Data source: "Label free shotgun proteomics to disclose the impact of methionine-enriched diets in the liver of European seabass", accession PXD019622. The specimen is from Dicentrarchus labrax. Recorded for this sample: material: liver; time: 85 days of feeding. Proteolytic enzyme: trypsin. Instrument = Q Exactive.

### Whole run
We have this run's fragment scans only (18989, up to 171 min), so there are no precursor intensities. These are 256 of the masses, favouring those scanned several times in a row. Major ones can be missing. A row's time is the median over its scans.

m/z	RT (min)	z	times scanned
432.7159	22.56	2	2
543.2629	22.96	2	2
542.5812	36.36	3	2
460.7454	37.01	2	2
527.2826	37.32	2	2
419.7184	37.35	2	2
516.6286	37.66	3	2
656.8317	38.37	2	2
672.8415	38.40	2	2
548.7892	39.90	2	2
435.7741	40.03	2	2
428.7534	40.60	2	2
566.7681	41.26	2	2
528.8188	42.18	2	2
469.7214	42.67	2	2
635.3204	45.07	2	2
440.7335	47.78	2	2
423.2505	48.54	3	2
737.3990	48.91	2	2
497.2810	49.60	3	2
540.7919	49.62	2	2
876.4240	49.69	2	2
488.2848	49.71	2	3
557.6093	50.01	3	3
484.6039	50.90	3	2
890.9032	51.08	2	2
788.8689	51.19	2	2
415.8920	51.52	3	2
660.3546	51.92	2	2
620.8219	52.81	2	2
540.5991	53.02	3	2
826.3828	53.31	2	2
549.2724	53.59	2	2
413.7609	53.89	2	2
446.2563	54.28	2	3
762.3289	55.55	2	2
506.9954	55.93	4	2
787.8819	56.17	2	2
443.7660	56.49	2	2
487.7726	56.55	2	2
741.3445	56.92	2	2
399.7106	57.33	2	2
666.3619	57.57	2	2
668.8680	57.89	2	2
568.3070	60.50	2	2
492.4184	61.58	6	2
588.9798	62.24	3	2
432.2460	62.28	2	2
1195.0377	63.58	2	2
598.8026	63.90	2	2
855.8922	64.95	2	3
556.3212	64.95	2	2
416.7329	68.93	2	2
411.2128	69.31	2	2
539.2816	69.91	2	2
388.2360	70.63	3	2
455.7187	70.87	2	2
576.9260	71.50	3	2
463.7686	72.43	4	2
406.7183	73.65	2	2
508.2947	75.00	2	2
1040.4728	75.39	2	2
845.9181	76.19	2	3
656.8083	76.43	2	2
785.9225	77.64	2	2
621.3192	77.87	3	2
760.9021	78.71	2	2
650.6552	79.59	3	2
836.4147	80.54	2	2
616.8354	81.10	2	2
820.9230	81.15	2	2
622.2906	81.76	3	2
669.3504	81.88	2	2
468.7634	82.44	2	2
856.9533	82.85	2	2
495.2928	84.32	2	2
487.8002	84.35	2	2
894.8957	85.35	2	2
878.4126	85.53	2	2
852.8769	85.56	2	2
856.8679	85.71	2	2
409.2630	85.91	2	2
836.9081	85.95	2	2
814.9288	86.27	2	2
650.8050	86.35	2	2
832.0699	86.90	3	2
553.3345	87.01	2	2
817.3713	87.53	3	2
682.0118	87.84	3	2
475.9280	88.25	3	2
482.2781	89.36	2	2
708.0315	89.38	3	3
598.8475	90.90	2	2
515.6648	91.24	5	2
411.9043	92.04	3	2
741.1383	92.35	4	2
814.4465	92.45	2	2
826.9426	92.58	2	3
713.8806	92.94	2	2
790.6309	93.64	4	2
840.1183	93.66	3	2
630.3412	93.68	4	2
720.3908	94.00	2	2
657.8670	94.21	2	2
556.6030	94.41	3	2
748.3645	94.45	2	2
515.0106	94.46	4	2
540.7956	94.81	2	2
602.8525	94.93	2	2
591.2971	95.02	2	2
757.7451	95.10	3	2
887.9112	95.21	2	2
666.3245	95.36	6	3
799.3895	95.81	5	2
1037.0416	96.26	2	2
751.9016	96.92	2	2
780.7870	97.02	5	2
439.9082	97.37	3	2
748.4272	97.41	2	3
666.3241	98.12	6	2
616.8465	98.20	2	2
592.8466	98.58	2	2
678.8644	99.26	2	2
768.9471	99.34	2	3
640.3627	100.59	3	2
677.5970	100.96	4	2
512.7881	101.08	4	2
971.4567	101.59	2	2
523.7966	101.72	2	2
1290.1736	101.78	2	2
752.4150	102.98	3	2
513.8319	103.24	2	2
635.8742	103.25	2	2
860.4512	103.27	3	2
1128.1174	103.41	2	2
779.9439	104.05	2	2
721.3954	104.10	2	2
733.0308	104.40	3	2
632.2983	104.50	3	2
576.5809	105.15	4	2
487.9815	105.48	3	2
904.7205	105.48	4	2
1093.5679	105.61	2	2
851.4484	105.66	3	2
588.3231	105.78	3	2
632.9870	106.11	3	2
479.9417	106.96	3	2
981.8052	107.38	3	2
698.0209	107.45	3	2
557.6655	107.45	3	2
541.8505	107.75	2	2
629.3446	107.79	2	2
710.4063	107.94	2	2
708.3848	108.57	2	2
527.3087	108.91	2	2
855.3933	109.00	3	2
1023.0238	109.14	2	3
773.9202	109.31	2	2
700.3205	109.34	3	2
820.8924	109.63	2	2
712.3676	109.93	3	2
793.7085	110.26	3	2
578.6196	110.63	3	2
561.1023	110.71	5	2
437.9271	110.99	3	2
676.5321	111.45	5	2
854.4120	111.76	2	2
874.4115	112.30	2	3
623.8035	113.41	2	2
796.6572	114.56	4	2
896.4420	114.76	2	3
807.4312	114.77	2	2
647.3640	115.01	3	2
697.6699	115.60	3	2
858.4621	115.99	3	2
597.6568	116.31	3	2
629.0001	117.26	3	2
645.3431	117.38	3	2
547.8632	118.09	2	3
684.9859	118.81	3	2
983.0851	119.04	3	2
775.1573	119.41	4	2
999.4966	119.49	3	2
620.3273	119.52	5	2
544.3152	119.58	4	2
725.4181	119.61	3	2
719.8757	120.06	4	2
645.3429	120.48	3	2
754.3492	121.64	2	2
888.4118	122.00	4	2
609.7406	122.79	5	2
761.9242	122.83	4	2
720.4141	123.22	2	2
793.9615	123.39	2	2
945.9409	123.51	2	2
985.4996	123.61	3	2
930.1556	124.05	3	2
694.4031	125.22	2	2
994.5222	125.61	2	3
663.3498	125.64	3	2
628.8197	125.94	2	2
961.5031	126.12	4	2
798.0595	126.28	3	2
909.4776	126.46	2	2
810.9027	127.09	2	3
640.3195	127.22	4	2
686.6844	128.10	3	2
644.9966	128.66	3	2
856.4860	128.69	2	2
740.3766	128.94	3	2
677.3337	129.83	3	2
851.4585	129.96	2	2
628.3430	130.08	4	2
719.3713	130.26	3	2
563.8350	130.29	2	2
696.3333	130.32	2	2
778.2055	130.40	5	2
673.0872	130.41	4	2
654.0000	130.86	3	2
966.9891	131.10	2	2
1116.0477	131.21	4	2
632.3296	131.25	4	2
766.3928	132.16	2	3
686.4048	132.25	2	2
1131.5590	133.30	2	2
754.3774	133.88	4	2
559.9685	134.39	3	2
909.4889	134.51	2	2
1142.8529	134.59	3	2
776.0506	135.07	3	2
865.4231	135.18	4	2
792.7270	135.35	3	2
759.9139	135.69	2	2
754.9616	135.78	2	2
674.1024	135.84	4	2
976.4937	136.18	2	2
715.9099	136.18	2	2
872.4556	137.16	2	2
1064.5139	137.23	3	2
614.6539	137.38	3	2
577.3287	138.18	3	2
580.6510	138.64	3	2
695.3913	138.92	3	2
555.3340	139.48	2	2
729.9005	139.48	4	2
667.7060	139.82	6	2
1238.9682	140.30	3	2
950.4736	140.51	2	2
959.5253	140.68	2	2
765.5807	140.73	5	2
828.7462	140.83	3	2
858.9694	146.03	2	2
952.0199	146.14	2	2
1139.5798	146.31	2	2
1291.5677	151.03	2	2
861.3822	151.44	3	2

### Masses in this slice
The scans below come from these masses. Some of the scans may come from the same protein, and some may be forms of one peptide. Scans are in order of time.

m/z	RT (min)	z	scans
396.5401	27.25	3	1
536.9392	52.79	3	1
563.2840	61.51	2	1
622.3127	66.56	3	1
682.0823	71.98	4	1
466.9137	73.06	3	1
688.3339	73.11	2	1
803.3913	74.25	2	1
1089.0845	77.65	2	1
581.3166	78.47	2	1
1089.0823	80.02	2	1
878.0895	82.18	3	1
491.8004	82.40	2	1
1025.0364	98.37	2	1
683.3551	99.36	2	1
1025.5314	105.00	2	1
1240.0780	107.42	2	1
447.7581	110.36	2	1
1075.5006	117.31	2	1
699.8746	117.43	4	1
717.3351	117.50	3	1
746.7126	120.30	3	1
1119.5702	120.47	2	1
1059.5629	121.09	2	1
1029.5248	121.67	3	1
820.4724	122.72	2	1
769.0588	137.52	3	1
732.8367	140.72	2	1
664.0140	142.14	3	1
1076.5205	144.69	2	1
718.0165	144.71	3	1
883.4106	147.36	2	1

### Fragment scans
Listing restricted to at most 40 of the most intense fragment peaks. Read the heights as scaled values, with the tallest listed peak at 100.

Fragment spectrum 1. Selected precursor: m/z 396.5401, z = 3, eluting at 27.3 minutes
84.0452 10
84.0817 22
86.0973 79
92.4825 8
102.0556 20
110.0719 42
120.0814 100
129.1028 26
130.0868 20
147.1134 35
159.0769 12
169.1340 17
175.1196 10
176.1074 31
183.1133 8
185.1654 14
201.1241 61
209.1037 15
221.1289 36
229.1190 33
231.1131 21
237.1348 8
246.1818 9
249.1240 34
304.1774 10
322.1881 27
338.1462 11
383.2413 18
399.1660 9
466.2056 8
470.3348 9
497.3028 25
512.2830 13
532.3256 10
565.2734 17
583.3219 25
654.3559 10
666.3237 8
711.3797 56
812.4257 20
Marked peaks:
- 147.1134: y(1) +K
- 246.1818: y(2) +V
- 383.2413: y(3) +H
- 512.2830: y(4) +E
- 583.3219: y(5) +A
- 654.3559: y(6) +A
- 711.3797: y(7) +G
- 812.4257: y(8) +T
- 229.1190: b(2) +VE
- 129.1028: y(1)-18
- 130.0868: y(1)-17
- 201.1241: a(2)
- 159.0769: internal-TG
- 221.1289: internal-FT-28
- 231.1131: internal-FT-18
- 237.1348: internal-HV
- 249.1240: internal-FT
- 338.1462: internal-AEH
- 84.0452: Imm-E-18
- 84.0817: Imm-K-17
- 102.0556: Imm-E
- 110.0719: Imm-H
- 120.0814: Imm-F
Peptide call: VEFTGAAEHVK
Certainty: confident
From: 'Cytochrome b-c1 complex subunit 2, mitochondrial' (QCR2, E6ZGP6)

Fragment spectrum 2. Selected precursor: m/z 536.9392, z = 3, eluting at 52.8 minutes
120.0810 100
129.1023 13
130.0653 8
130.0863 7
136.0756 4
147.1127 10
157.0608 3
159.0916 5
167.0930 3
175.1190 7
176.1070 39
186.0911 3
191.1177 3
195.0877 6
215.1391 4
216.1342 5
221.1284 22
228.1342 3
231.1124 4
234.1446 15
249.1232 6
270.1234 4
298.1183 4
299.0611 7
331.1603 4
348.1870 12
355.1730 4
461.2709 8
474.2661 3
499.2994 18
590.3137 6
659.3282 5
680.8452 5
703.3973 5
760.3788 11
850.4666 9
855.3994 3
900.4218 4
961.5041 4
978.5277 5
Marked peaks:
- 147.1127: y(1) +K
- 234.1446: y(2) +S
- 348.1870: y(3) +N
- 461.2709: y(4) +I
- 590.3137: y(5) +E
- 703.3973: y(6) +I
- 850.4666: y(7) +F
- 978.5277: y(8) +Q
- 680.8452: y(12)(2+)
- 249.1232: b(2) +FT
- 129.1023: y(1)-18
- 130.0863: y(1)-17
- 216.1342: y(2)-18
- 331.1603: y(3)-17
- 961.5041: y(8)-17
- 231.1124: b(2)-18
- 221.1284: a(2)
- 167.0930: internal-GH-28
- 195.0877: internal-GH
- 228.1342: internal-IN
- 120.0810: Imm-F
Peptide call: FTSTGHQFIEINSK
Certainty: possible
Competing matches: FTSTGHQFLEINSK [possible]
Leucine and isoleucine cannot be told apart here.
From: Carboxylic ester hydrolase (CEL, A0A172EAK8)

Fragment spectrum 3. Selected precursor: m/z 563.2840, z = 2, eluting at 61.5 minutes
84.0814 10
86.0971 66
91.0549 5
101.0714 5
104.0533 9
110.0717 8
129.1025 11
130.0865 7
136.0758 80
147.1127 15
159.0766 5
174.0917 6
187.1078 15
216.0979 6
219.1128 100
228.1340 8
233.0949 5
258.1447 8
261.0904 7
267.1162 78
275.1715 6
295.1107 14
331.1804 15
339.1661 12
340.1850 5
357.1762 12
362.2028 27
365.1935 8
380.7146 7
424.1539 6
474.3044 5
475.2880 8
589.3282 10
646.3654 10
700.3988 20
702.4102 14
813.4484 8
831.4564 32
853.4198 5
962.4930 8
Marked peaks:
- 147.1127: y(1) +K
- 275.1715: y(2) +Q
- 362.2028: y(3) +S
- 475.2880: y(4) +L
- 589.3282: y(5) +N
- 702.4102: y(6) +L
- 831.4564: y(7) +E
- 962.4930: y(8) +M
- 295.1107: b(2) +YM
- 424.1539: b(3) +E
- 129.1025: y(1)-18
- 130.0865: y(1)-17
- 258.1447: y(2)-17
- 813.4484: y(7)-18
- 267.1162: a(2)
- 216.0979: internal-SQ
- 228.1340: internal-LN
- 233.0949: internal-ME-28
- 261.0904: internal-ME
- 339.1661: internal-ELN-18
- 357.1762: internal-ELN
- 84.0814: Imm-K-17
- 86.0971: Imm-L/I
- 101.0714: Imm-Q
- 104.0533: Imm-M
- 136.0758: Imm-Y
Peptide call: YMELNLSQK
Certainty: confident
From: Prefoldin subunit 3 (A0A8P4GU80)

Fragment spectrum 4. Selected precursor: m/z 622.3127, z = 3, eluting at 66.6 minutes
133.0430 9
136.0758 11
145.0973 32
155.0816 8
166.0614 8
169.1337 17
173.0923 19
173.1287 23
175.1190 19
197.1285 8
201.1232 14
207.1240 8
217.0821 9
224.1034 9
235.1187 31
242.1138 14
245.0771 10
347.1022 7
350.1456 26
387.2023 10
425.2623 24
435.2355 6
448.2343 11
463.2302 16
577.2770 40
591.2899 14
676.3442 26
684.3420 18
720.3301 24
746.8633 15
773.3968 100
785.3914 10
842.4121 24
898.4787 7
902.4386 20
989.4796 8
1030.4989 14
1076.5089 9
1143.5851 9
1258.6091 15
Marked peaks:
- 175.1190: y(1) +R
- 448.2343: y(3) +C(cam)L
- 577.2770: y(4) +E
- 676.3442: y(5) +V
- 773.3968: y(6) +P
- 387.2023: y(6)(2+)
- 902.4386: y(7) +E
- 1030.4989: y(8) +Q
- 1143.5851: y(9) +I
- 1258.6091: y(10) +D
- 746.8633: y(12)(2+) +PH
- 173.0923: b(2) +AT
- 155.0816: b(2)-18
- 242.1138: b(3)-18
- 145.0973: a(2)
- 169.1337: internal-PV-28
- 173.1287: internal-SI-28
- 197.1285: internal-PV
- 201.1232: internal-SI
- 207.1240: internal-PH-28
- 235.1187: internal-PH
- 350.1456: internal-PHD
- 435.2355: internal-SIPH
- 463.2302: internal-IPHD
- 591.2899: internal-PHDIQ
- 720.3301: internal-PHDIQE
- 133.0430: Imm-C(cam)
Peptide call: ATSIPHDIQEPVEC(cam)LR
Certainty: confident
From: Alpha-2-macroglobulin (LOC127362163, A0A8P4KEH9)

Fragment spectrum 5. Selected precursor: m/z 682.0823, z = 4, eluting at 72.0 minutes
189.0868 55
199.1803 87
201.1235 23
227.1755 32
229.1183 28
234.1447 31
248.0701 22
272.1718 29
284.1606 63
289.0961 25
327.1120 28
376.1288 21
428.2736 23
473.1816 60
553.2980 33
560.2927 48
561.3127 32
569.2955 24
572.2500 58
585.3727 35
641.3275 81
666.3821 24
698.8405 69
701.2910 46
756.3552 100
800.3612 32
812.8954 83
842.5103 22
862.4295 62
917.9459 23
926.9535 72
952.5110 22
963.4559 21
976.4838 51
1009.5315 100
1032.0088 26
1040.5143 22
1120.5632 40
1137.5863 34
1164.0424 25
Marked peaks:
- 272.1718: y(2) +PR
- 428.2736: y(3) +R
- 561.3127: y(10)(2+)
- 641.3275: y(11)(2+) +C(cam)
- 698.8405: y(12)(2+) +D
- 756.3552: y(13)(2+) +D
- 812.8954: y(14)(2+) +L
- 862.4295: y(15)(2+) +V
- 926.9535: y(16)(2+) +E
- 976.4838: y(17)(2+) +V
- 1040.5143: y(18)(2+) +Q
- 1164.0424: y(20)(2+) +SC(cam)
- 189.0868: b(2) +TS
- 917.9459: y(16)-18(2+)
- 1032.0088: y(18)-17(2+)
- 284.1606: b(3)-18
- 201.1235: internal-SL
- 229.1183: internal-VE
- 248.0701: internal-SC(cam)
- 289.0961: internal-C(cam)Q
- 376.1288: internal-SC(cam)Q
- 473.1816: internal-PSC(cam)Q
- 572.2500: internal-PSC(cam)QV
- 701.2910: internal-PSC(cam)QVE
Peptide call: TSLPSC(cam)QVEVLDDC(cam)GHSVALERPR
Certainty: confident
From: acylglycerol lipase (LOC127371258, A0A8P4KHD5)

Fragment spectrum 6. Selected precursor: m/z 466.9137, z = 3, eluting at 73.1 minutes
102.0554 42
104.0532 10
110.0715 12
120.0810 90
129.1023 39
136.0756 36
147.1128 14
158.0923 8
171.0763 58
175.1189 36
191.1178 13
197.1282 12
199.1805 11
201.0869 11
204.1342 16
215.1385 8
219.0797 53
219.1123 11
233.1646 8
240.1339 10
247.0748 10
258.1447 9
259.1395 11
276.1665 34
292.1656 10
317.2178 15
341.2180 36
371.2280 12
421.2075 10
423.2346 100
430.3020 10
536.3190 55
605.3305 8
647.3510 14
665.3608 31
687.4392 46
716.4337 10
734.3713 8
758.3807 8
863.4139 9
Marked peaks:
- 175.1189: y(1) +R
- 276.1665: y(2) +T
- 423.2346: y(3) +F
- 536.3190: y(4) +L
- 665.3608: y(5) +E
- 292.1656: b(2) +YK
- 421.2075: b(3) +E
- 605.3305: b(5) +IA
- 734.3713: b(6) +E
- 863.4139: b(7) +E
- 158.0923: y(1)-17
- 259.1395: y(2)-17
- 647.3510: y(5)-18
- 201.0869: internal-AE
- 240.1339: internal-KE-18
- 258.1447: internal-KE
- 371.2280: internal-KEI
- 102.0554: Imm-E
- 120.0810: Imm-F
- 136.0756: Imm-Y
Peptide call: YKEIAEELFTR
Certainty: confident
From: AMP deaminase (ampd2a, A0A8C4I0F2)

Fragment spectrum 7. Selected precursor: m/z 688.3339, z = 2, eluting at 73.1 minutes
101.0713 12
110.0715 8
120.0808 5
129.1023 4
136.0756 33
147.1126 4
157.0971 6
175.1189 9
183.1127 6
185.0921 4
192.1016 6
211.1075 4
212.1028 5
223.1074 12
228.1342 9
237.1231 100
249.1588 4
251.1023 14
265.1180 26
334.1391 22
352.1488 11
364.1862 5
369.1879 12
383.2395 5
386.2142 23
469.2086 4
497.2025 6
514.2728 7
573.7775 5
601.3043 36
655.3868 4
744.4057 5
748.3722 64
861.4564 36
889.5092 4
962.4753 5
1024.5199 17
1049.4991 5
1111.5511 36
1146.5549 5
Marked peaks:
- 175.1189: y(1) +R
- 386.2142: y(3) +PN
- 514.2728: y(4) +Q
- 601.3043: y(5) +S
- 748.3722: y(6) +F
- 861.4564: y(7) +L
- 1024.5199: y(8) +Y
- 1111.5511: y(9) +S
- 265.1180: b(2) +TY
- 352.1488: b(3) +S
- 369.1879: y(3)-17
- 334.1391: b(3)-18
- 497.2025: b(4)-18
- 237.1231: a(2)
- 212.1028: internal-PN
- 223.1074: internal-YS-28
- 251.1023: internal-YS
- 364.1862: internal-SYL
- 101.0713: Imm-Q
- 120.0808: Imm-F
- 136.0756: Imm-Y
Peptide call: TYSYLFSQPNR
Certainty: confident
From: Carboxylic ester hydrolase (CEL, A0A172EAK8)

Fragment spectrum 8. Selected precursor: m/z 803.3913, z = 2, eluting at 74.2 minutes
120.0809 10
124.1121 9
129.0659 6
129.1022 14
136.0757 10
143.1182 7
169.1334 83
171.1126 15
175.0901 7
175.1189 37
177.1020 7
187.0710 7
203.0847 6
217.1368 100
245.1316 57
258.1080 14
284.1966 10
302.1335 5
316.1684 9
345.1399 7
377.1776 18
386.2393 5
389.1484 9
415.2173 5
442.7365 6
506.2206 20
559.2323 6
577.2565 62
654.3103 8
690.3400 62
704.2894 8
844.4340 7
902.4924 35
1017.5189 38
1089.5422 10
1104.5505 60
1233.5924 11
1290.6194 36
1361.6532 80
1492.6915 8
Marked peaks:
- 175.1189: y(1) +R
- 377.1776: y(3) +SD
- 506.2206: y(4) +E
- 577.2565: y(5) +A
- 690.3400: y(6) +I
- 902.4924: y(8) +VI
- 1017.5189: y(9) +D
- 1104.5505: y(10) +S
- 1233.5924: y(11) +E
- 1290.6194: y(12) +G
- 1361.6532: y(13) +A
- 1492.6915: y(14) +M
- 245.1316: b(2) +IM
- 316.1684: b(3) +A
- 704.2894: b(7)
- 217.1368: a(2)
- 129.0659: internal-AG
- 175.0901: internal-MA-28
- 187.0710: internal-GE
- 203.0847: internal-MA
- 258.1080: internal-AGE
- 302.1335: internal-SDV
- 345.1399: internal-AGES
- 389.1484: internal-MAGE
- 415.2173: internal-SDVI
Peptide call: IMAGESDVIIAESDR
Certainty: confident
From: Protein transport protein Sec31A (sec31a, A0A8C4HUC2)

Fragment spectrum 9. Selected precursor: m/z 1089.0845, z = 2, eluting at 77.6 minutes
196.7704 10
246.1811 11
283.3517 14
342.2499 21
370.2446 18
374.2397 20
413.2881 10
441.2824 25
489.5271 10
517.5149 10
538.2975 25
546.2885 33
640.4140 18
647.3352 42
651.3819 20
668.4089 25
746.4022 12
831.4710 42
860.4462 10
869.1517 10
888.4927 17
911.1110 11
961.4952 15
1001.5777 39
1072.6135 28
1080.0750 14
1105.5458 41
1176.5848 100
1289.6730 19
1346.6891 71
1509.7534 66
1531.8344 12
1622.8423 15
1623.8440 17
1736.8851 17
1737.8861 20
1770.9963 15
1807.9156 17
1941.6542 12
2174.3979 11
Marked peaks:
- 246.1811: y(2) +VK
- 374.2397: y(3) +Q
- 546.2885: y(5) +GD
- 647.3352: y(6) +T
- 746.4022: y(7) +V
- 860.4462: y(8) +N
- 961.4952: y(9) +T
- 1105.5458: y(11) +GS
- 1176.5848: y(12) +A
- 1289.6730: y(13) +I
- 1346.6891: y(14) +G
- 1509.7534: y(15) +Y
- 1622.8423: y(16) +L
- 1736.8851: y(17) +N
- 1807.9156: y(18) +A
- 370.2446: b(4)
- 441.2824: b(5) +A
- 668.4089: b(7) +NL
- 831.4710: b(8) +Y
- 888.4927: b(9) +G
- 1001.5777: b(10) +I
- 1072.6135: b(11) +A
- 538.2975: b(6)-17
- 651.3819: b(7)-17
- 342.2499: a(4)
- 413.2881: a(5)
- 640.4140: a(7)
- 1080.0750: p-18(2+)
- 1623.8440: y(16) 13C
- 1737.8861: y(17) 13C
Peptide call: KAGIANLYGIAGSTNVTGDQVK
Certainty: confident
From: Fructose-1,6-bisphosphatase 1 (fbp1b, A0A8C4GRA8)

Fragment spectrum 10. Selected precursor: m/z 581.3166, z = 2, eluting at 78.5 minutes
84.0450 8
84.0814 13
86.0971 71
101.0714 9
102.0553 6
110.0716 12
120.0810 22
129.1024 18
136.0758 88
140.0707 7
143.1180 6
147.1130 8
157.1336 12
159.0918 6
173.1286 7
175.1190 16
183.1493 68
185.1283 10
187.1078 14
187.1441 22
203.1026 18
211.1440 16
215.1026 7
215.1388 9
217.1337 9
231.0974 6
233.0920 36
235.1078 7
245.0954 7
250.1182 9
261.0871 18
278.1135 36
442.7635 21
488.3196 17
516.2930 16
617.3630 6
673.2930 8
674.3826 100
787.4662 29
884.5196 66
Marked peaks:
- 175.1190: y(1) +R
- 488.3196: y(4) +SIL
- 617.3630: y(5) +E
- 674.3826: y(6) +G
- 787.4662: y(7) +I
- 884.5196: y(8) +P
- 442.7635: y(8)(2+)
- 278.1135: b(2) +YN
- 261.0871: b(2)-17
- 250.1182: a(2)
- 183.1493: internal-PI-28
- 211.1440: internal-PI
- 84.0450: Imm-E-18
- 86.0971: Imm-L/I
- 102.0553: Imm-E
- 136.0758: Imm-Y
Peptide call: YNPIGESILR
Certainty: confident
From: AMP deaminase (ampd2a, A0A8C4I0F2)

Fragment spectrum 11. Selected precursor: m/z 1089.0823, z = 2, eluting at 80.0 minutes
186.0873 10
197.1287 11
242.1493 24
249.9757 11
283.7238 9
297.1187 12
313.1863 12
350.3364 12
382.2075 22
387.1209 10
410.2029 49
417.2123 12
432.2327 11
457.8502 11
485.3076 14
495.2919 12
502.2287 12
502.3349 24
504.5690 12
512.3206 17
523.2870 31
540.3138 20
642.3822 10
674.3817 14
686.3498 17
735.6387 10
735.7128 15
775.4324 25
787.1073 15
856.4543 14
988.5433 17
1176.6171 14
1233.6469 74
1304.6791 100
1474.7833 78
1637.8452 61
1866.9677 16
Marked peaks:
- 502.3349: y(4)
- 674.3817: y(6) +GD
- 775.4324: y(7) +T
- 988.5433: y(9) +NV
- 1176.6171: y(11) +ST
- 1233.6469: y(12) +G
- 1304.6791: y(13) +A
- 1474.7833: y(15) +GI
- 1637.8452: y(16) +Y
- 242.1493: b(3) +AGI
- 313.1863: b(4) +A
- 540.3138: b(6) +NL
- 485.3076: y(4)-17
- 410.2029: b(5)-17
- 523.2870: b(6)-17
- 686.3498: b(7)-17
- 856.4543: b(9)-17
- 512.3206: a(6)
- 186.0873: internal-AN
Peptide call: AGIANLYGIAGSTNVTGDQVKK
Certainty: confident
From: Fructose-1,6-bisphosphatase 1 (fbp1b, A0A8C4GRA8)

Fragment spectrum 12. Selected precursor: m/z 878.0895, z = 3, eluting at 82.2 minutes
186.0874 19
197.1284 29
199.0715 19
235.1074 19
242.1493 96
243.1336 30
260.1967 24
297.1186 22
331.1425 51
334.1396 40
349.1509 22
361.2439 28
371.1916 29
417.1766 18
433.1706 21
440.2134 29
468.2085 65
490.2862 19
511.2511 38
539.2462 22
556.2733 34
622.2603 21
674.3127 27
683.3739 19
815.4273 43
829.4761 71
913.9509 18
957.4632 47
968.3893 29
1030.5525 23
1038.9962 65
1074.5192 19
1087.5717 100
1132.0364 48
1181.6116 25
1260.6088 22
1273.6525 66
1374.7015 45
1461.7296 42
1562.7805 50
Marked peaks:
- 260.1967: y(2) +IK
- 361.2439: y(3) +T
- 490.2862: y(4) +E
- 829.4761: y(7) +PNK
- 1030.5525: y(9) +SN
- 1087.5717: y(10) +G
- 1273.6525: y(11) +W
- 1374.7015: y(12) +T
- 1461.7296: y(13) +S
- 1562.7805: y(14) +T
- 913.9509: y(16)(2+) +TY
- 957.4632: y(17)(2+) +S
- 1038.9962: y(18)(2+) +Y
- 1074.5192: y(19)(2+) +A
- 242.1493: b(3) +AGL
- 371.1916: b(4) +E
- 556.2733: b(6) +NA
- 468.2085: b(5)-17
- 539.2462: b(6)-17
- 186.0874: internal-NA
- 235.1074: internal-AY
- 243.1336: internal-LE
- 331.1425: internal-WGS
- 349.1509: internal-NAY
- 683.3739: internal-PNKETI
Peptide call: AGLENAYSTYTSTWGSNPNKETIK
Certainty: confident
From: Carboxylic ester hydrolase (CEL, A0A172EAK8)

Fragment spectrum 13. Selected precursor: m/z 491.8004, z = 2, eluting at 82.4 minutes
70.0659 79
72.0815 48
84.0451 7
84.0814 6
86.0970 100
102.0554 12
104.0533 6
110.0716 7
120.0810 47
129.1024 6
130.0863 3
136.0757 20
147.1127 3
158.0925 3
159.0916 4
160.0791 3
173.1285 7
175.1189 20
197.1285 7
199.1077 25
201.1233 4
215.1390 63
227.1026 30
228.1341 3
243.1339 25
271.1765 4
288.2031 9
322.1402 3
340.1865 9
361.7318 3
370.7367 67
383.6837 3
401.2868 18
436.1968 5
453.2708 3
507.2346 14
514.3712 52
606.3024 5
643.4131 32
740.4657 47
Marked peaks:
- 175.1189: y(1) +R
- 288.2031: y(2) +L
- 401.2868: y(3) +L
- 514.3712: y(4) +I
- 643.4131: y(5) +E
- 740.4657: y(6) +P
- 370.7367: y(6)(2+)
- 243.1339: b(2) +LE
- 340.1865: b(3) +P
- 158.0925: y(1)-17
- 271.1765: y(2)-17
- 361.7318: y(6)-18(2+)
- 215.1390: a(2)
- 199.1077: internal-EP-28
- 227.1026: internal-EP
- 453.2708: internal-PEIL
- 70.0659: Imm-P
- 84.0451: Imm-E-18
- 86.0970: Imm-L/I
- 102.0554: Imm-E
Peptide call: LEPEILLR
Certainty: confident
From: AMP deaminase (ampd2a, A0A8C4I0F2)

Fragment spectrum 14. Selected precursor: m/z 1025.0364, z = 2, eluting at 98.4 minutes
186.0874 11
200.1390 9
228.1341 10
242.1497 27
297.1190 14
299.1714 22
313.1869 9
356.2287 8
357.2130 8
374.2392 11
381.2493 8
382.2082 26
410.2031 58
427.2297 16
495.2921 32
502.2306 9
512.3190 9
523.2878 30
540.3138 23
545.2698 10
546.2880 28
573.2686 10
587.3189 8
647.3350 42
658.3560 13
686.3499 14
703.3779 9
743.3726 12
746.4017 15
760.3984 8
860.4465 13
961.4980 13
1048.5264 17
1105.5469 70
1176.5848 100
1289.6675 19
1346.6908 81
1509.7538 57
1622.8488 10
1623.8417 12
Against scan 11, this peptide measures about 128.09 Da lighter. Shared peaks include scan 11's b(3), b(4) and b(6). Moved by the same mass: that scan's y(4) to 374.2392 (y(3) here), y(6) to 546.2880 (y(5) here), y(7) to 647.3350 (y(6) here), y(9) to 860.4465 (y(8) here), y(11) to 1048.5264 (y(10) here).
Marked peaks:
- 374.2392: y(3) +QVK
- 546.2880: y(5) +GD
- 647.3350: y(6) +T
- 746.4017: y(7) +V
- 860.4465: y(8) +N
- 961.4980: y(9) +T
- 1048.5264: y(10) +S
- 1105.5469: y(11) +G
- 1176.5848: y(12) +A
- 1289.6675: y(13) +I
- 1346.6908: y(14) +G
- 1509.7538: y(15) +Y
- 1622.8488: y(16) +L
- 242.1497: b(3) +AGI
- 313.1869: b(4) +A
- 427.2297: b(5) +N
- 540.3138: b(6) +L
- 703.3779: b(7) +Y
- 760.3984: b(8) +G
- 356.2287: y(3)-18
- 357.2130: y(3)-17
- 410.2031: b(5)-17
- 523.2878: b(6)-17
- 686.3499: b(7)-17
- 743.3726: b(8)-17
- 512.3190: a(6)
- 186.0874: internal-AN
- 200.1390: internal-NL-28
- 228.1341: internal-NL
- 299.1714: internal-IAN
- 1623.8417: y(16) 13C
Peptide call: AGIANLYGIAGSTNVTGDQVK
Certainty: confident
From: Fructose-1,6-bisphosphatase 1 (fbp1b, A0A8C4GRA8)

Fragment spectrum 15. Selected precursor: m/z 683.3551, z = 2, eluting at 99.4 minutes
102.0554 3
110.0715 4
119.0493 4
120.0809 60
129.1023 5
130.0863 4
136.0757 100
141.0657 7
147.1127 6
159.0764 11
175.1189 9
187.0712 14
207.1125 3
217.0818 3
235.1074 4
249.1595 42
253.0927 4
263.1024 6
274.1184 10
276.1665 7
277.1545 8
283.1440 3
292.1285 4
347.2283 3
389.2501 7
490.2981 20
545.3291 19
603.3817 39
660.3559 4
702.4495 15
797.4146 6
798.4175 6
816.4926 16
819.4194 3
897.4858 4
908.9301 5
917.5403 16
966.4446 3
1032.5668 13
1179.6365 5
Marked peaks:
- 175.1189: y(1) +R
- 276.1665: y(2) +T
- 389.2501: y(3) +L
- 490.2981: y(4) +T
- 603.3817: y(5) +L
- 702.4495: y(6) +V
- 816.4926: y(7) +N
- 917.5403: y(8) +T
- 1032.5668: y(9) +D
- 1179.6365: y(10) +F
- 187.0712: b(2) +GE
- 159.0764: a(2)
- 217.0818: internal-DT
- 235.1074: internal-FD-28
- 263.1024: internal-FD
- 102.0554: Imm-E
- 120.0809: Imm-F
Peptide call: GEFDTNVLTLTR
Certainty: confident
From: Fructose-1,6-bisphosphatase 1 (fbp1b, A0A8C4GRA8)

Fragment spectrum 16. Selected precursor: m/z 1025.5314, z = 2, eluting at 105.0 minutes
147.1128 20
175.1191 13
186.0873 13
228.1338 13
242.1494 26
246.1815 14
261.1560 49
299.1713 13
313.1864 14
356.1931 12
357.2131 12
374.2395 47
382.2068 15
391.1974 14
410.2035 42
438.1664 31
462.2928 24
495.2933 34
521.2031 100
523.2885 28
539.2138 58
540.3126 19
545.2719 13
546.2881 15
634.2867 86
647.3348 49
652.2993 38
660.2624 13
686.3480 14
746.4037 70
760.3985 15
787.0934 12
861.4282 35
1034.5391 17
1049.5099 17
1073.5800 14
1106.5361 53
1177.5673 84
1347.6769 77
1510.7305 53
Against scan 14, this peptide measures about 0.99 Da heavier. The peaks in common include scan 14's b(3), b(4), b(6), b(8), y(3), y(5), y(6) and y(7). Shifted by that mass: that scan's y(8) to 861.4282, y(10) to 1049.5099, y(11) to 1106.5361, y(12) to 1177.5673, y(14) to 1347.6769.
Marked peaks:
- 147.1128: y(1) +K
- 246.1815: y(2) +V
- 374.2395: y(3) +Q
- 546.2881: y(5) +GD
- 647.3348: y(6) +T
- 746.4037: y(7) +V
- 861.4282: y(8) +N(deam)
- 1049.5099: y(10) +ST
- 1106.5361: y(11) +G
- 1177.5673: y(12) +A
- 1347.6769: y(14) +GI
- 1510.7305: y(15) +Y
- 242.1494: b(3) +AGI
- 313.1864: b(4) +A
- 540.3126: b(6) +NL
- 760.3985: b(8) +YG
- 357.2131: y(3)-17
- 410.2035: b(5)-17
- 523.2885: b(6)-17
- 686.3480: b(7)-17
- 186.0873: internal-AN
- 228.1338: internal-NL
- 299.1713: internal-IAN
- 356.1931: internal-GIAN
- 391.1974: internal-NLY
Peptide call: AGIANLYGIAGSTN(deam)VTGDQVK
Certainty: confident
From: Fructose-1,6-bisphosphatase 1 (fbp1b, A0A8C4GRA8)

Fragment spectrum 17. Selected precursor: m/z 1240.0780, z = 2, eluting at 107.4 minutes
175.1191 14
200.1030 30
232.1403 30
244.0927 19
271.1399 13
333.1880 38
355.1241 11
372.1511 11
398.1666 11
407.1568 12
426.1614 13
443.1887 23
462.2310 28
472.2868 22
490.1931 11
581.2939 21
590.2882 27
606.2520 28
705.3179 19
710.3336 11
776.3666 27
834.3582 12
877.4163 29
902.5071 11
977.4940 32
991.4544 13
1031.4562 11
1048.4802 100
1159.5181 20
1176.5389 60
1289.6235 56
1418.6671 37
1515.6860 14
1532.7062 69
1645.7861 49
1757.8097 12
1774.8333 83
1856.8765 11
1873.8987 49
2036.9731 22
Marked peaks:
- 175.1191: y(1) +R
- 232.1403: y(2) +G
- 333.1880: y(3) +T
- 462.2310: y(4) +E
- 590.2882: y(5) +Q
- 776.3666: y(6) +W
- 877.4163: y(7) +T
- 991.4544: y(8) +N
- 1048.4802: y(9) +G
- 1176.5389: y(10) +Q
- 1289.6235: y(11) +L
- 1418.6671: y(12) +E
- 1532.7062: y(13) +N
- 1645.7861: y(14) +L
- 1774.8333: y(15) +E
- 1873.8987: y(16) +V
- 2036.9731: y(17) +Y
- 244.0927: b(3) +GDA
- 372.1511: b(4) +Q
- 443.1887: b(5) +A
- 606.2520: b(6) +Y
- 705.3179: b(7) +V
- 834.3582: b(8) +E
- 1031.4562: y(9)-17
- 1159.5181: y(10)-17
- 1515.6860: y(13)-17
- 1757.8097: y(15)-17
- 1856.8765: y(16)-17
- 355.1241: b(4)-17
- 426.1614: b(5)-17
- 200.1030: internal-AQ
- 271.1399: internal-AQA
Peptide call: GDAQAYVELNELQGNTWQETGR
Certainty: confident
From: Anion exchange protein (A0A8C4NLS8)

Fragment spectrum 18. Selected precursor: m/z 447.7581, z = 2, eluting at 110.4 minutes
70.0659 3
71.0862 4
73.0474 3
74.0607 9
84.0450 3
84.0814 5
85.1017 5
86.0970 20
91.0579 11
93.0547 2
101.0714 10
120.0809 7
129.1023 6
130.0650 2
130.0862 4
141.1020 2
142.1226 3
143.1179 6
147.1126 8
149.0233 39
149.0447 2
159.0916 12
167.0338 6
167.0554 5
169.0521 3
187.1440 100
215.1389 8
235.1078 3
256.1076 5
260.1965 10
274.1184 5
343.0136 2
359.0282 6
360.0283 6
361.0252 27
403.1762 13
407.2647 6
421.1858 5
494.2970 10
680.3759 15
Marked peaks:
- 147.1126: y(1) +K
- 260.1965: y(2) +L
- 407.2647: y(3) +F
- 494.2970: y(4) +S
- 680.3759: y(5) +W
- 215.1389: b(2) +TL
- 129.1023: y(1)-18
- 130.0862: y(1)-17
- 74.0607: a(1)
- 187.1440: a(2)
- 235.1078: internal-SF
- 256.1076: internal-WS-18
- 274.1184: internal-WS
- 403.1762: internal-WSF-18
- 421.1858: internal-WSF
- 84.0814: Imm-K-17
- 86.0970: Imm-L/I
- 120.0809: Imm-F
- 159.0916: Imm-W
Peptide call: TLWSFLK
Certainty: confident
From: Protein transport protein Sec31A (sec31a, A0A8C4HUC2)

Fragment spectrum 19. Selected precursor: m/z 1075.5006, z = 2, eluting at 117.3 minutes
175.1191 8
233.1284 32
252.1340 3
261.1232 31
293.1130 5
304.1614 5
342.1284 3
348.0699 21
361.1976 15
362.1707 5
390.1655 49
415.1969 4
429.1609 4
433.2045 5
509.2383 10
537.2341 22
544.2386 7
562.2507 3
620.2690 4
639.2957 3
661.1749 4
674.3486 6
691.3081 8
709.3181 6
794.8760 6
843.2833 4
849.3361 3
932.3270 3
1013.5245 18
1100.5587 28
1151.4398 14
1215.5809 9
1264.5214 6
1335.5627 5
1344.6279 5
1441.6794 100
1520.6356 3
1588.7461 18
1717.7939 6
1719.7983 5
Marked peaks:
- 175.1191: y(1) +R
- 304.1614: y(2) +E
- 674.3486: y(5) +QLE
- 1013.5245: y(8) +PIE
- 1100.5587: y(9) +S
- 1215.5809: y(10) +D
- 1344.6279: y(11) +E
- 1441.6794: y(12) +P
- 1588.7461: y(13) +F
- 794.8760: y(13)(2+)
- 433.2045: b(4)
- 562.2507: b(5) +E
- 709.3181: b(6) +F
- 1717.7939: b(15)
- 252.1340: b(3)-18
- 415.1969: b(4)-18
- 544.2386: b(5)-18
- 691.3081: b(6)-18
- 233.1284: internal-PY-28
- 261.1232: internal-PY
- 293.1130: internal-YE
- 342.1284: internal-PED
- 390.1655: internal-PYE
- 429.1609: internal-PEDS
- 537.2341: internal-PYEF
- 639.2957: internal-PEDSPI
Peptide call: TAPYEFPEDSPIEQLEER
Certainty: confident
From: AMP deaminase (ampd2a, A0A8C4I0F2)

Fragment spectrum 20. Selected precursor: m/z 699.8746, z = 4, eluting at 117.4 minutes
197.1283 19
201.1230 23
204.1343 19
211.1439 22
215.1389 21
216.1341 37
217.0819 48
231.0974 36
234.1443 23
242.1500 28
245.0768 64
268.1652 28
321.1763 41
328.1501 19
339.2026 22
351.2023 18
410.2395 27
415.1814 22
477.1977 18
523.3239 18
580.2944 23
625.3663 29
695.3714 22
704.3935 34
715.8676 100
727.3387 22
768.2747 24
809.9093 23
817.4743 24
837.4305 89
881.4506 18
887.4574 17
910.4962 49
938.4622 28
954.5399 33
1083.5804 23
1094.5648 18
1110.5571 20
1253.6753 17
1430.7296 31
Marked peaks:
- 234.1443: y(2) +SK
- 321.1763: y(3) +S
- 704.3935: y(7)
- 817.4743: y(8) +I
- 954.5399: y(9) +H
- 1083.5804: y(10) +E
- 1430.7296: y(13) +PSY
- 715.8676: y(13)(2+)
- 887.4574: y(16)(2+) +TEL
- 216.1341: b(2) +SK
- 242.1500: b(5)(2+) +PAV
- 625.3663: b(7) +AA
- 910.4962: b(10) +LGD
- 1253.6753: b(13) +LTE
- 695.3714: p-18(4+)
- 197.1283: internal-LT-18
- 201.1230: internal-LS
- 211.1439: internal-LP
- 215.1389: internal-LT
- 231.0974: internal-TE
- 268.1652: internal-PAV
- 339.2026: internal-PAVA
- 410.2395: internal-PAVAA
- 477.1977: internal-PSYE
- 523.3239: internal-PAVAAL
- 727.3387: internal-PSYEHI
Peptide call: SKPAVAALGDLTELPSYEHIQAALSSK
Certainty: confident
From: Mitochondrial-processing peptidase subunit alpha (A0A8P4GHV4)

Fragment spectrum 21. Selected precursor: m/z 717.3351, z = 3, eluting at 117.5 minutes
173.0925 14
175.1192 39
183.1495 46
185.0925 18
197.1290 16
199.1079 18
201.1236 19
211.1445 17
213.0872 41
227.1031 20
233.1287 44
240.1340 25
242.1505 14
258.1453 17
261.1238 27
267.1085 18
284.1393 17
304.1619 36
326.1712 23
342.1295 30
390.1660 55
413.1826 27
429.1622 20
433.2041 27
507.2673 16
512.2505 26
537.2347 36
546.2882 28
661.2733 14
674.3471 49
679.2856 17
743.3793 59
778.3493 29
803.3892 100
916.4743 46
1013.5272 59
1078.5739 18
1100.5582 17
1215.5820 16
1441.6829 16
The same neutral mass as scan 19, in a different charge state and at about the same time. The peaks in common include that scan's b(4), y(1), y(2), y(5), y(8), y(9), y(10) and y(12).
Marked peaks:
- 175.1192: y(1) +R
- 304.1619: y(2) +E
- 546.2882: y(4) +LE
- 674.3471: y(5) +Q
- 803.3892: y(6) +E
- 916.4743: y(7) +I
- 1013.5272: y(8) +P
- 507.2673: y(8)(2+)
- 1100.5582: y(9) +S
- 1215.5820: y(10) +D
- 1441.6829: y(12) +PE
- 173.0925: b(2) +TA
- 433.2041: b(4) +PY
- 242.1505: a(3)
- 183.1495: internal-PI-28
- 185.0925: internal-SP
- 199.1079: internal-PE-28
- 211.1445: internal-PI
- 227.1031: internal-PE
- 233.1287: internal-PY-28
- 261.1238: internal-PY
- 342.1295: internal-PED
- 390.1660: internal-PYE
- 429.1622: internal-PEDS
- 537.2347: internal-PYEF
Peptide call: TAPYEFPEDSPIEQLEER
Certainty: confident
From: AMP deaminase (ampd2a, A0A8C4I0F2)

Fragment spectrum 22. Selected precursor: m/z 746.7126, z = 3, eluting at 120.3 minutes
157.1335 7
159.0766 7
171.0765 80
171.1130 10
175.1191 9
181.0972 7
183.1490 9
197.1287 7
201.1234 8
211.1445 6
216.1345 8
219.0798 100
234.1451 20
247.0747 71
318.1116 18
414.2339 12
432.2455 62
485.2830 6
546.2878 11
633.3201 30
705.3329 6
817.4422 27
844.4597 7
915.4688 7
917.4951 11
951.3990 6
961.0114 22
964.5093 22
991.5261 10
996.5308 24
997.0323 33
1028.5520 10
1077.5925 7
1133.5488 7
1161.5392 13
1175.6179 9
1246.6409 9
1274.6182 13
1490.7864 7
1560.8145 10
Marked peaks:
- 234.1451: y(2) +SK
- 432.2455: y(4) +PT
- 546.2878: y(5) +N
- 633.3201: y(6) +S
- 817.4422: y(8) +AL
- 964.5093: y(9) +F
- 1077.5925: y(10) +I
- 917.4951: y(16)(2+)
- 961.0114: y(17)(2+) +S
- 996.5308: y(18)(2+) +A
- 247.0747: b(2) +DM
- 318.1116: b(3) +A
- 951.3990: b(8)
- 1161.5392: b(10) +PI
- 1274.6182: b(11) +I
- 216.1345: y(2)-18
- 414.2339: y(4)-18
- 219.0798: a(2)
- 159.0766: internal-AS
- 183.1490: internal-PI-28
- 201.1234: internal-LS
- 211.1445: internal-PI
- 997.0323: y(18)(2+) 13C
Peptide call: DMASFNERPIIFALSNPTSK
Certainty: confident
From: Malic enzyme (me1, A0A8C4ECX1)

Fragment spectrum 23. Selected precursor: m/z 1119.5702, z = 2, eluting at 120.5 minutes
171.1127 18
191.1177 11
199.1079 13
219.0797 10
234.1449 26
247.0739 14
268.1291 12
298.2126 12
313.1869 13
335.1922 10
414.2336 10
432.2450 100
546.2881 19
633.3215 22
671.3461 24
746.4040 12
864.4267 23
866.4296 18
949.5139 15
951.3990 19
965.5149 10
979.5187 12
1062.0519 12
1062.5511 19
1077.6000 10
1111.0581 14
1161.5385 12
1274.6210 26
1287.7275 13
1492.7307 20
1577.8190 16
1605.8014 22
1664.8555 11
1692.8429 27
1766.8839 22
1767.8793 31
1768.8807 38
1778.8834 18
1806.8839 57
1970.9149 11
Same neutral mass as scan 22, in a different charge state and at about the same time. Recurring here: that scan's b(8), b(10), b(11), y(2), y(4), y(5), y(6) and y(10).
Marked peaks:
- 234.1449: y(2) +SK
- 335.1922: y(3) +T
- 432.2450: y(4) +P
- 546.2881: y(5) +N
- 633.3215: y(6) +S
- 746.4040: y(7) +L
- 1077.6000: y(10) +IFA
- 1287.7275: y(12) +PI
- 1062.0519: y(19)(2+)
- 247.0739: b(2) +DM
- 951.3990: b(8)
- 1161.5385: b(10) +PI
- 1274.6210: b(11) +I
- 1492.7307: b(13) +FA
- 1605.8014: b(14) +L
- 1692.8429: b(15) +S
- 1806.8839: b(16) +N
- 414.2336: y(4)-18
- 219.0797: a(2)
- 1577.8190: a(14)
- 1664.8555: a(15)
- 1778.8834: a(16)
- 1111.0581: p-17(2+)
- 171.1127: internal-PT-28
- 199.1079: internal-PT
- 1062.5511: y(19)(2+) 13C
Peptide call: DMASFNERPIIFALSNPTSK
Certainty: confident
From: Malic enzyme (me1, A0A8C4ECX1)

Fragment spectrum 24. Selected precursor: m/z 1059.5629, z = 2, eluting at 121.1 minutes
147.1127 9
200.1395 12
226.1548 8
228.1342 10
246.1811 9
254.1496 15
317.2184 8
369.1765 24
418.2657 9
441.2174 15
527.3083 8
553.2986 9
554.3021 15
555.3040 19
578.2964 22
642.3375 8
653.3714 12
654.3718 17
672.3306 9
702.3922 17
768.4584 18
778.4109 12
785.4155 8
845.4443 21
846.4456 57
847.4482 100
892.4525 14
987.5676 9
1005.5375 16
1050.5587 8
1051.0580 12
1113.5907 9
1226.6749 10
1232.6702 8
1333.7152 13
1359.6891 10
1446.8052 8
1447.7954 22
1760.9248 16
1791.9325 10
Marked peaks:
- 147.1127: y(1) +K
- 246.1811: y(2) +V
- 317.2184: y(3) +A
- 418.2657: y(4) +T
- 578.2964: y(5) +C(cam)
- 778.4109: y(7) +SI
- 892.4525: y(8) +N
- 1005.5375: y(9) +L
- 1232.6702: y(11) +NL
- 1333.7152: y(12) +T
- 1446.8052: y(13) +L
- 200.1395: b(2) +KA
- 672.3306: b(7)
- 785.4155: b(8) +L
- 1113.5907: b(11) +TNL
- 1226.6749: b(12) +L
- 1050.5587: p-18(2+)
- 1051.0580: p-17(2+)
Peptide call: KAQGTGELTNLLNSIC(cam)TAVK
Certainty: confident
From: Fructose-1,6-bisphosphatase 1 (fbp1b, A0A8C4GRA8)

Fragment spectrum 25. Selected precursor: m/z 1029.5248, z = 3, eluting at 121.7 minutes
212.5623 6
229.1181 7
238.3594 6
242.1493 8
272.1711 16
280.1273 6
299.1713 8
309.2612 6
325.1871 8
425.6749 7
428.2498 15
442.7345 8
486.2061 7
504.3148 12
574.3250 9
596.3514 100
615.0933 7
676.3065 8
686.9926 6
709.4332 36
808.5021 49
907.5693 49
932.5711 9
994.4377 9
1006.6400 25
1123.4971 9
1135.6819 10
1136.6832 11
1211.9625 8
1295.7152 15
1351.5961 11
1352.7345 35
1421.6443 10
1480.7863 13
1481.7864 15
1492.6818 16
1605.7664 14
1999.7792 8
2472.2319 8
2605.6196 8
Marked peaks:
- 272.1711: y(2) +PR
- 596.3514: y(6)
- 709.4332: y(7) +I
- 808.5021: y(8) +V
- 907.5693: y(9) +V
- 1006.6400: y(10) +V
- 1135.6819: y(11) +E
- 1295.7152: y(12) +C(cam)
- 1352.7345: y(13) +G
- 1480.7863: y(14) +Q
- 299.1713: b(3) +AQV
- 994.4377: b(10)
- 1421.6443: b(14)
- 1492.6818: b(15) +A
- 1605.7664: b(16) +L
- 229.1181: internal-LD
- 242.1493: internal-QL
- 325.1871: internal-PAGV
- 1136.6832: y(11) 13C
- 1481.7864: y(14) 13C
Peptide call: AQVTGHMGPDQLDAALQGC(cam)EVVVIPAGVPR picked at isotope +1
Certainty: probable
From: Malate dehydrogenase (A0A8C4I617)

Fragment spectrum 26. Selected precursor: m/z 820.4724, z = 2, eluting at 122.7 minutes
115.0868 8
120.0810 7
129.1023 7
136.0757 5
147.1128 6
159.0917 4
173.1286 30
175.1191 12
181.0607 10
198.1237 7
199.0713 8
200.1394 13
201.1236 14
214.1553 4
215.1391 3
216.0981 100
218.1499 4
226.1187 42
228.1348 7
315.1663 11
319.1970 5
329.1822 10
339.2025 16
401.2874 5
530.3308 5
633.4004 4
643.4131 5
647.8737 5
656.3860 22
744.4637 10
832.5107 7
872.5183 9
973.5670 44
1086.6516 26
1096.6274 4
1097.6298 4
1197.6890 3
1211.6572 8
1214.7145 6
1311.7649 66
Marked peaks:
- 175.1191: y(1) +R
- 401.2874: y(3) +IL
- 530.3308: y(4) +E
- 643.4131: y(5) +L
- 744.4637: y(6) +T
- 872.5183: y(7) +Q
- 973.5670: y(8) +T
- 1086.6516: y(9) +I
- 1214.7145: y(10) +Q
- 1311.7649: y(11) +P
- 656.3860: y(11)(2+)
- 216.0981: b(2) +SQ
- 329.1822: b(3) +I
- 1197.6890: y(10)-17
- 647.8737: y(11)-17(2+)
- 199.0713: b(2)-17
- 198.1237: internal-PQ-28
- 215.1391: internal-IT
- 226.1187: internal-PQ
- 339.2025: internal-QIP
Peptide call: SQIPQITQTLEILR
Certainty: confident
From: Prefoldin subunit 3 (A0A8P4GU80)
Likely interfering peptide: TVNLDTYSLSLLTAK/2 at m/z 819.95, with y(1) 147.1128, b(2) 201.1236, y(2) 218.1499, b(3) 315.1663, y(3) 319.1970, y(8) 832.5107, y(10) 1096.6274, y(11) 1211.6572

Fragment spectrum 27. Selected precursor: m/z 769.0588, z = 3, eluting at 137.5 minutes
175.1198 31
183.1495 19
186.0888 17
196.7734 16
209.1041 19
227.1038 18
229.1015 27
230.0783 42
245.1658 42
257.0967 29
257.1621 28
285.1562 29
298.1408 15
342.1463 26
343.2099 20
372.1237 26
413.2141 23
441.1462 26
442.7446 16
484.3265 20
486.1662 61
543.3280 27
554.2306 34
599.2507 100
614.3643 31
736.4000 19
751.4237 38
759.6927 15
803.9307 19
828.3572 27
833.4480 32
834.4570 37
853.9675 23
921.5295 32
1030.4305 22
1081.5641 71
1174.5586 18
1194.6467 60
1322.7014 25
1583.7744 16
Marked peaks: nothing assigned
Peptide call: unassigned

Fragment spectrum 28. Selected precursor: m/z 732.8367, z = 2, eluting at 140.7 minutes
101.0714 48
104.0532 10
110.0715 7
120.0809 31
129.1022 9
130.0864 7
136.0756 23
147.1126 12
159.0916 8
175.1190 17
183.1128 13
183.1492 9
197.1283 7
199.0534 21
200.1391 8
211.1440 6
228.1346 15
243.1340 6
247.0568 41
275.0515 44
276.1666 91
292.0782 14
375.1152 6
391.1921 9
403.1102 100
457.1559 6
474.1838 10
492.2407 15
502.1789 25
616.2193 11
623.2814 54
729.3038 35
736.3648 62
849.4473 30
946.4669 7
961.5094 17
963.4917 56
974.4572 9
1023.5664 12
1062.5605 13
Marked peaks:
- 175.1190: y(1) +R
- 276.1666: y(2) +T
- 391.1921: y(3) +D
- 492.2407: y(4) +T
- 623.2814: y(5) +M
- 736.3648: y(6) +I
- 849.4473: y(7) +L
- 963.4917: y(8) +N
- 1062.5605: y(9) +V
- 275.0515: b(2) +C(pyrocam)M
- 403.1102: b(3) +Q
- 502.1789: b(4) +V
- 616.2193: b(5) +N
- 729.3038: b(6) +L
- 946.4669: y(8)-17
- 247.0568: a(2)
- 375.1152: a(3)
- 474.1838: a(4)
- 200.1391: internal-QV-28
- 228.1346: internal-QV
- 101.0714: Imm-Q
- 104.0532: Imm-M
Peptide call: C(pyrocam)MQVNLIMTDTR
Certainty: likely
From: Carboxylic ester hydrolase (CEL, A0A172EAK8), if the peptide is right

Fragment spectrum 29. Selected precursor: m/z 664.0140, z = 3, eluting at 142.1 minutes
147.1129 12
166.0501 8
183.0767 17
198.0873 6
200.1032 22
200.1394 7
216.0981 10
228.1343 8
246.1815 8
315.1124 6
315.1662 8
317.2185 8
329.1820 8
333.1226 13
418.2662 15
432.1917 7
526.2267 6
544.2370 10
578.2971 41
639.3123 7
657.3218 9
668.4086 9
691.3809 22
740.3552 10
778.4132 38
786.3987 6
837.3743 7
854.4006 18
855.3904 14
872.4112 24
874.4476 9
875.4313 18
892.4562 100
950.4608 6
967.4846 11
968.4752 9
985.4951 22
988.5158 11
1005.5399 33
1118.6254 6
Against scan 24, the neutral mass is about 128.09 Da lighter. Recurring here: that scan's y(1), y(2), y(3), y(4), y(5), y(7), y(8) and y(9). Moved by the same mass: scan 24's b(7) to 544.2370 (b(6) here), b(8) to 657.3218 (b(7) here), b(11) to 985.4951 (b(10) here).
Marked peaks:
- 147.1129: y(1) +K
- 246.1815: y(2) +V
- 317.2185: y(3) +A
- 418.2662: y(4) +T
- 578.2971: y(5) +C(cam)
- 691.3809: y(6) +I
- 778.4132: y(7) +S
- 892.4562: y(8) +N
- 1005.5399: y(9) +L
- 1118.6254: y(10) +L
- 200.1032: b(2) +AQ
- 544.2370: b(6)
- 657.3218: b(7) +L
- 872.4112: b(9) +TN
- 985.4951: b(10) +L
- 874.4476: y(8)-18
- 875.4313: y(8)-17
- 988.5158: y(9)-17
- 183.0767: b(2)-17
- 526.2267: b(6)-18
- 639.3123: b(7)-18
- 740.3552: b(8)-18
- 854.4006: b(9)-18
- 855.3904: b(9)-17
- 967.4846: b(10)-18
- 968.4752: b(10)-17
- 198.0873: internal-TN-18
- 200.1394: internal-NL-28
- 216.0981: internal-TN
- 228.1343: internal-NL
- 315.1124: internal-C(cam)TA-18
- 315.1662: internal-LNS
- 329.1820: internal-LTN
- 333.1226: internal-C(cam)TA
- 432.1917: internal-C(cam)TAV
Peptide call: AQGTGELTNLLNSIC(cam)TAVK
Certainty: confident
From: Fructose-1,6-bisphosphatase 1 (fbp1b, A0A8C4GRA8)

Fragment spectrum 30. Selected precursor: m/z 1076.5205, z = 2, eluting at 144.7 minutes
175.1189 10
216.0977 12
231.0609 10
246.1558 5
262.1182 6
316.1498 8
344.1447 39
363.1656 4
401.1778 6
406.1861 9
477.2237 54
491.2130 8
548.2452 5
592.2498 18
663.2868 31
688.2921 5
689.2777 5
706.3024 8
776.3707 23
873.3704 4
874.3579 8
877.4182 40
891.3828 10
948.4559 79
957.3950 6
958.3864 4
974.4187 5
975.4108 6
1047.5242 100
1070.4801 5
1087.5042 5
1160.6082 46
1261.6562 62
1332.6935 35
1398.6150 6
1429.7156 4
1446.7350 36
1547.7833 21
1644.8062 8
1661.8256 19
Marked peaks:
- 175.1189: y(1) +R
- 246.1558: y(2) +A
- 406.1861: y(3) +C(cam)
- 477.2237: y(4) +A
- 592.2498: y(5) +D
- 663.2868: y(6) +A
- 776.3707: y(7) +L
- 877.4182: y(8) +T
- 948.4559: y(9) +A
- 1047.5242: y(10) +V
- 1160.6082: y(11) +I
- 1261.6562: y(12) +T
- 1332.6935: y(13) +A
- 1446.7350: y(14) +N
- 1547.7833: y(15) +T
- 1661.8256: y(16) +N
- 231.0609: b(2) +DD
- 344.1447: b(3) +L
- 491.2130: b(4) +F
- 706.3024: b(6) +NT
- 891.3828: b(8) +NA
- 1429.7156: y(14)-17
- 1644.8062: y(16)-17
- 688.2921: b(6)-18
- 689.2777: b(6)-17
- 873.3704: b(8)-18
- 874.3579: b(8)-17
- 974.4187: b(9)-18
- 975.4108: b(9)-17
- 1087.5042: b(10)-18
- 316.1498: a(3)
- 216.0977: internal-NT
- 262.1182: internal-FN
- 363.1656: internal-FNT
- 401.1778: internal-NTNA
Peptide call: DDLFNTNATIVATLADAC(cam)AR
Certainty: confident
From: Malate dehydrogenase (A0A8C4I617)

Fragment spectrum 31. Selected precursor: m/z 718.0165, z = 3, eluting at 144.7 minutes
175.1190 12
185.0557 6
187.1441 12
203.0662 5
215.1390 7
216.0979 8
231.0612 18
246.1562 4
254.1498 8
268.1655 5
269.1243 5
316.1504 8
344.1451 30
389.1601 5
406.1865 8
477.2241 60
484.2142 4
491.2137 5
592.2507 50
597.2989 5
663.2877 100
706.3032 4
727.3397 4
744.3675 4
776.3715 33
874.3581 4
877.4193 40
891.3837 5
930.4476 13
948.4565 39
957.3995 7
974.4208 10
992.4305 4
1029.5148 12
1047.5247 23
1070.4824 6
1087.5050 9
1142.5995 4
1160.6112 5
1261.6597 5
The same neutral mass as scan 30, at another charge and at about the same time. Recurring here: that scan's y(5), y(6), y(7), y(8), y(9), y(10), y(11) and y(12).
Marked peaks:
- 175.1190: y(1) +R
- 246.1562: y(2) +A
- 406.1865: y(3) +C(cam)
- 477.2241: y(4) +A
- 592.2507: y(5) +D
- 663.2877: y(6) +A
- 776.3715: y(7) +L
- 877.4193: y(8) +T
- 948.4565: y(9) +A
- 1047.5247: y(10) +V
- 1160.6112: y(11) +I
- 1261.6597: y(12) +T
- 231.0612: b(2) +DD
- 344.1451: b(3) +L
- 491.2137: b(4) +F
- 706.3032: b(6) +NT
- 891.3837: b(8) +NA
- 992.4305: b(9) +T
- 389.1601: y(3)-17
- 930.4476: y(9)-18
- 1029.5148: y(10)-18
- 1142.5995: y(11)-18
- 874.3581: b(8)-17
- 974.4208: b(9)-18
- 1087.5050: b(10)-18
- 203.0662: a(2)
- 316.1504: a(3)
- 187.1441: internal-TI-28
- 215.1390: internal-TI
- 216.0979: internal-NT
Peptide call: DDLFNTNATIVATLADAC(cam)AR
Certainty: confident
From: Malate dehydrogenase (A0A8C4I617)

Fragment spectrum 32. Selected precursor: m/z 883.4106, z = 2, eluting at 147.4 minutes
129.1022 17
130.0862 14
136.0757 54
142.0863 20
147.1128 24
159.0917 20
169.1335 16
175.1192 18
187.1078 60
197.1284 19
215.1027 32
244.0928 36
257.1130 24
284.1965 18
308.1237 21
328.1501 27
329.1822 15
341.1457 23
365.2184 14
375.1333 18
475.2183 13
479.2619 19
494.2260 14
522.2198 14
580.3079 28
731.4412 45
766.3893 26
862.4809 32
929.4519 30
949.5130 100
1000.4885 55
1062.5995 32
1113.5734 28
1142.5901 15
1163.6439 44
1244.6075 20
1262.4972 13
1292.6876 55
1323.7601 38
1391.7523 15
Marked peaks:
- 147.1128: y(1) +K
- 365.2184: y(3) +FA
- 479.2619: y(4) +N
- 580.3079: y(5) +T
- 766.3893: y(6) +W
- 929.4519: y(7) +Y
- 1000.4885: y(8) +A
- 1113.5734: y(9) +I
- 1244.6075: y(10) +M
- 215.1027: b(2) +DV
- 522.2198: b(5) +SGY
- 129.1022: y(1)-18
- 130.0862: y(1)-17
- 341.1457: b(4)-18
- 187.1078: a(2)
- 494.2260: a(5)
- 308.1237: internal-SGY
- 136.0757: Imm-Y
- 159.0917: Imm-W
Peptide call: DVSGYMIAYWTNFAK
Certainty: probable
From: Carboxylic ester hydrolase (CEL, A0A172EAK8)

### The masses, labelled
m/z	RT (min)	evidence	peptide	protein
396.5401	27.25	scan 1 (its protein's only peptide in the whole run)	VEFTGAAEHVK	QCR2 (rests on one peptide)
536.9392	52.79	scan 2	FTSTGHQFIEINSK (I or L uncertain)	CEL
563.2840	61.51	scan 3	YMELNLSQK	Prefoldin subunit 3 (A0A8P4GU80)
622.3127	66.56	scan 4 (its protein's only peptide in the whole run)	ATSIPHDIQEPVEC(cam)LR	Alpha-2-macroglobulin (A0A8P4KEH9) (rests on one peptide)
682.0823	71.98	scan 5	TSLPSC(cam)QVEVLDDC(cam)GHSVALERPR	acylglycerol lipase (A0A8P4KHD5)
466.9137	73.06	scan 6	YKEIAEELFTR	ampd2a
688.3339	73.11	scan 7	TYSYLFSQPNR	CEL
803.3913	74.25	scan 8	IMAGESDVIIAESDR	sec31a
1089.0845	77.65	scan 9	KAGIANLYGIAGSTNVTGDQVK	fbp1b
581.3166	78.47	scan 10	YNPIGESILR	ampd2a
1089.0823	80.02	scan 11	AGIANLYGIAGSTNVTGDQVKK	fbp1b
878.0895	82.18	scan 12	AGLENAYSTYTSTWGSNPNKETIK	CEL
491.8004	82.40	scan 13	LEPEILLR	ampd2a
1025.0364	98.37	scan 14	AGIANLYGIAGSTNVTGDQVK	fbp1b
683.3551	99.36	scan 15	GEFDTNVLTLTR	fbp1b
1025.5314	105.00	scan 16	AGIANLYGIAGSTN(deam)VTGDQVK	fbp1b
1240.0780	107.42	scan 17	GDAQAYVELNELQGNTWQETGR	Anion exchange protein (A0A8C4NLS8)
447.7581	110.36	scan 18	TLWSFLK	sec31a
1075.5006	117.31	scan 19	TAPYEFPEDSPIEQLEER	ampd2a
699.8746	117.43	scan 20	SKPAVAALGDLTELPSYEHIQAALSSK	Mitochondrial-processing peptidase subunit alpha (A0A8P4GHV4)
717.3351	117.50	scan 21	TAPYEFPEDSPIEQLEER	ampd2a
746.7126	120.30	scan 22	DMASFNERPIIFALSNPTSK	me1
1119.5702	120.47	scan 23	DMASFNERPIIFALSNPTSK	me1
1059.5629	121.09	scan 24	KAQGTGELTNLLNSIC(cam)TAVK	fbp1b
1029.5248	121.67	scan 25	AQVTGHMGPDQLDAALQGC(cam)EVVVIPAGVPR picked at isotope +1	Malate dehydrogenase (A0A8C4I617)
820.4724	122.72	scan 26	SQIPQITQTLEILR	Prefoldin subunit 3 (A0A8P4GU80)
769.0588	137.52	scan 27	unknown	-
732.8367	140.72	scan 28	C(pyrocam)MQVNLIMTDTR (uncertain)	CEL, if the peptide is right
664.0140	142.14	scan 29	AQGTGELTNLLNSIC(cam)TAVK	fbp1b
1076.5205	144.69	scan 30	DDLFNTNATIVATLADAC(cam)AR	Malate dehydrogenase (A0A8C4I617)
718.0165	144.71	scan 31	DDLFNTNATIVATLADAC(cam)AR	Malate dehydrogenase (A0A8C4I617)
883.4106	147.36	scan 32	DVSGYMIAYWTNFAK	CEL

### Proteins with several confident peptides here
- Scans 2, 7, 12 and 32: 4 peptides of Carboxylic ester hydrolase (CEL, A0A172EAK8). These scans cover residues 374-397, 429-439, 479-493 and 511-524 of its 555 residues. Scan 28 may belong here too.
- Scans 3 and 26: 2 peptides of Prefoldin subunit 3 (A0A8P4GU80). These scans cover residues 111-119 and 125-138 of its 248 residues.
- Scans 6, 10, 13, 19 and 21: 4 peptides of AMP deaminase (ampd2a, A0A8C4I0F2). These scans cover residues 189-199, 208-225, 239-246 and 561-570 of its 948 residues.
- Scans 8 and 18: 2 peptides of Protein transport protein Sec31A (sec31a, A0A8C4HUC2). These scans cover residues 106-120 and 470-476 of its 1399 residues.
- Scans 9, 11, 14, 15, 16, 24 and 29: 6 peptides of Fructose-1,6-bisphosphatase 1 (fbp1b, A0A8C4GRA8). These scans cover residues 5-16, 24-43 and 51-73 of its 337 residues.
- Scans 25, 30 and 31: 2 peptides of Malate dehydrogenase (A0A8C4I617). These scans cover residues 74-103 and 110-129 of its 192 residues.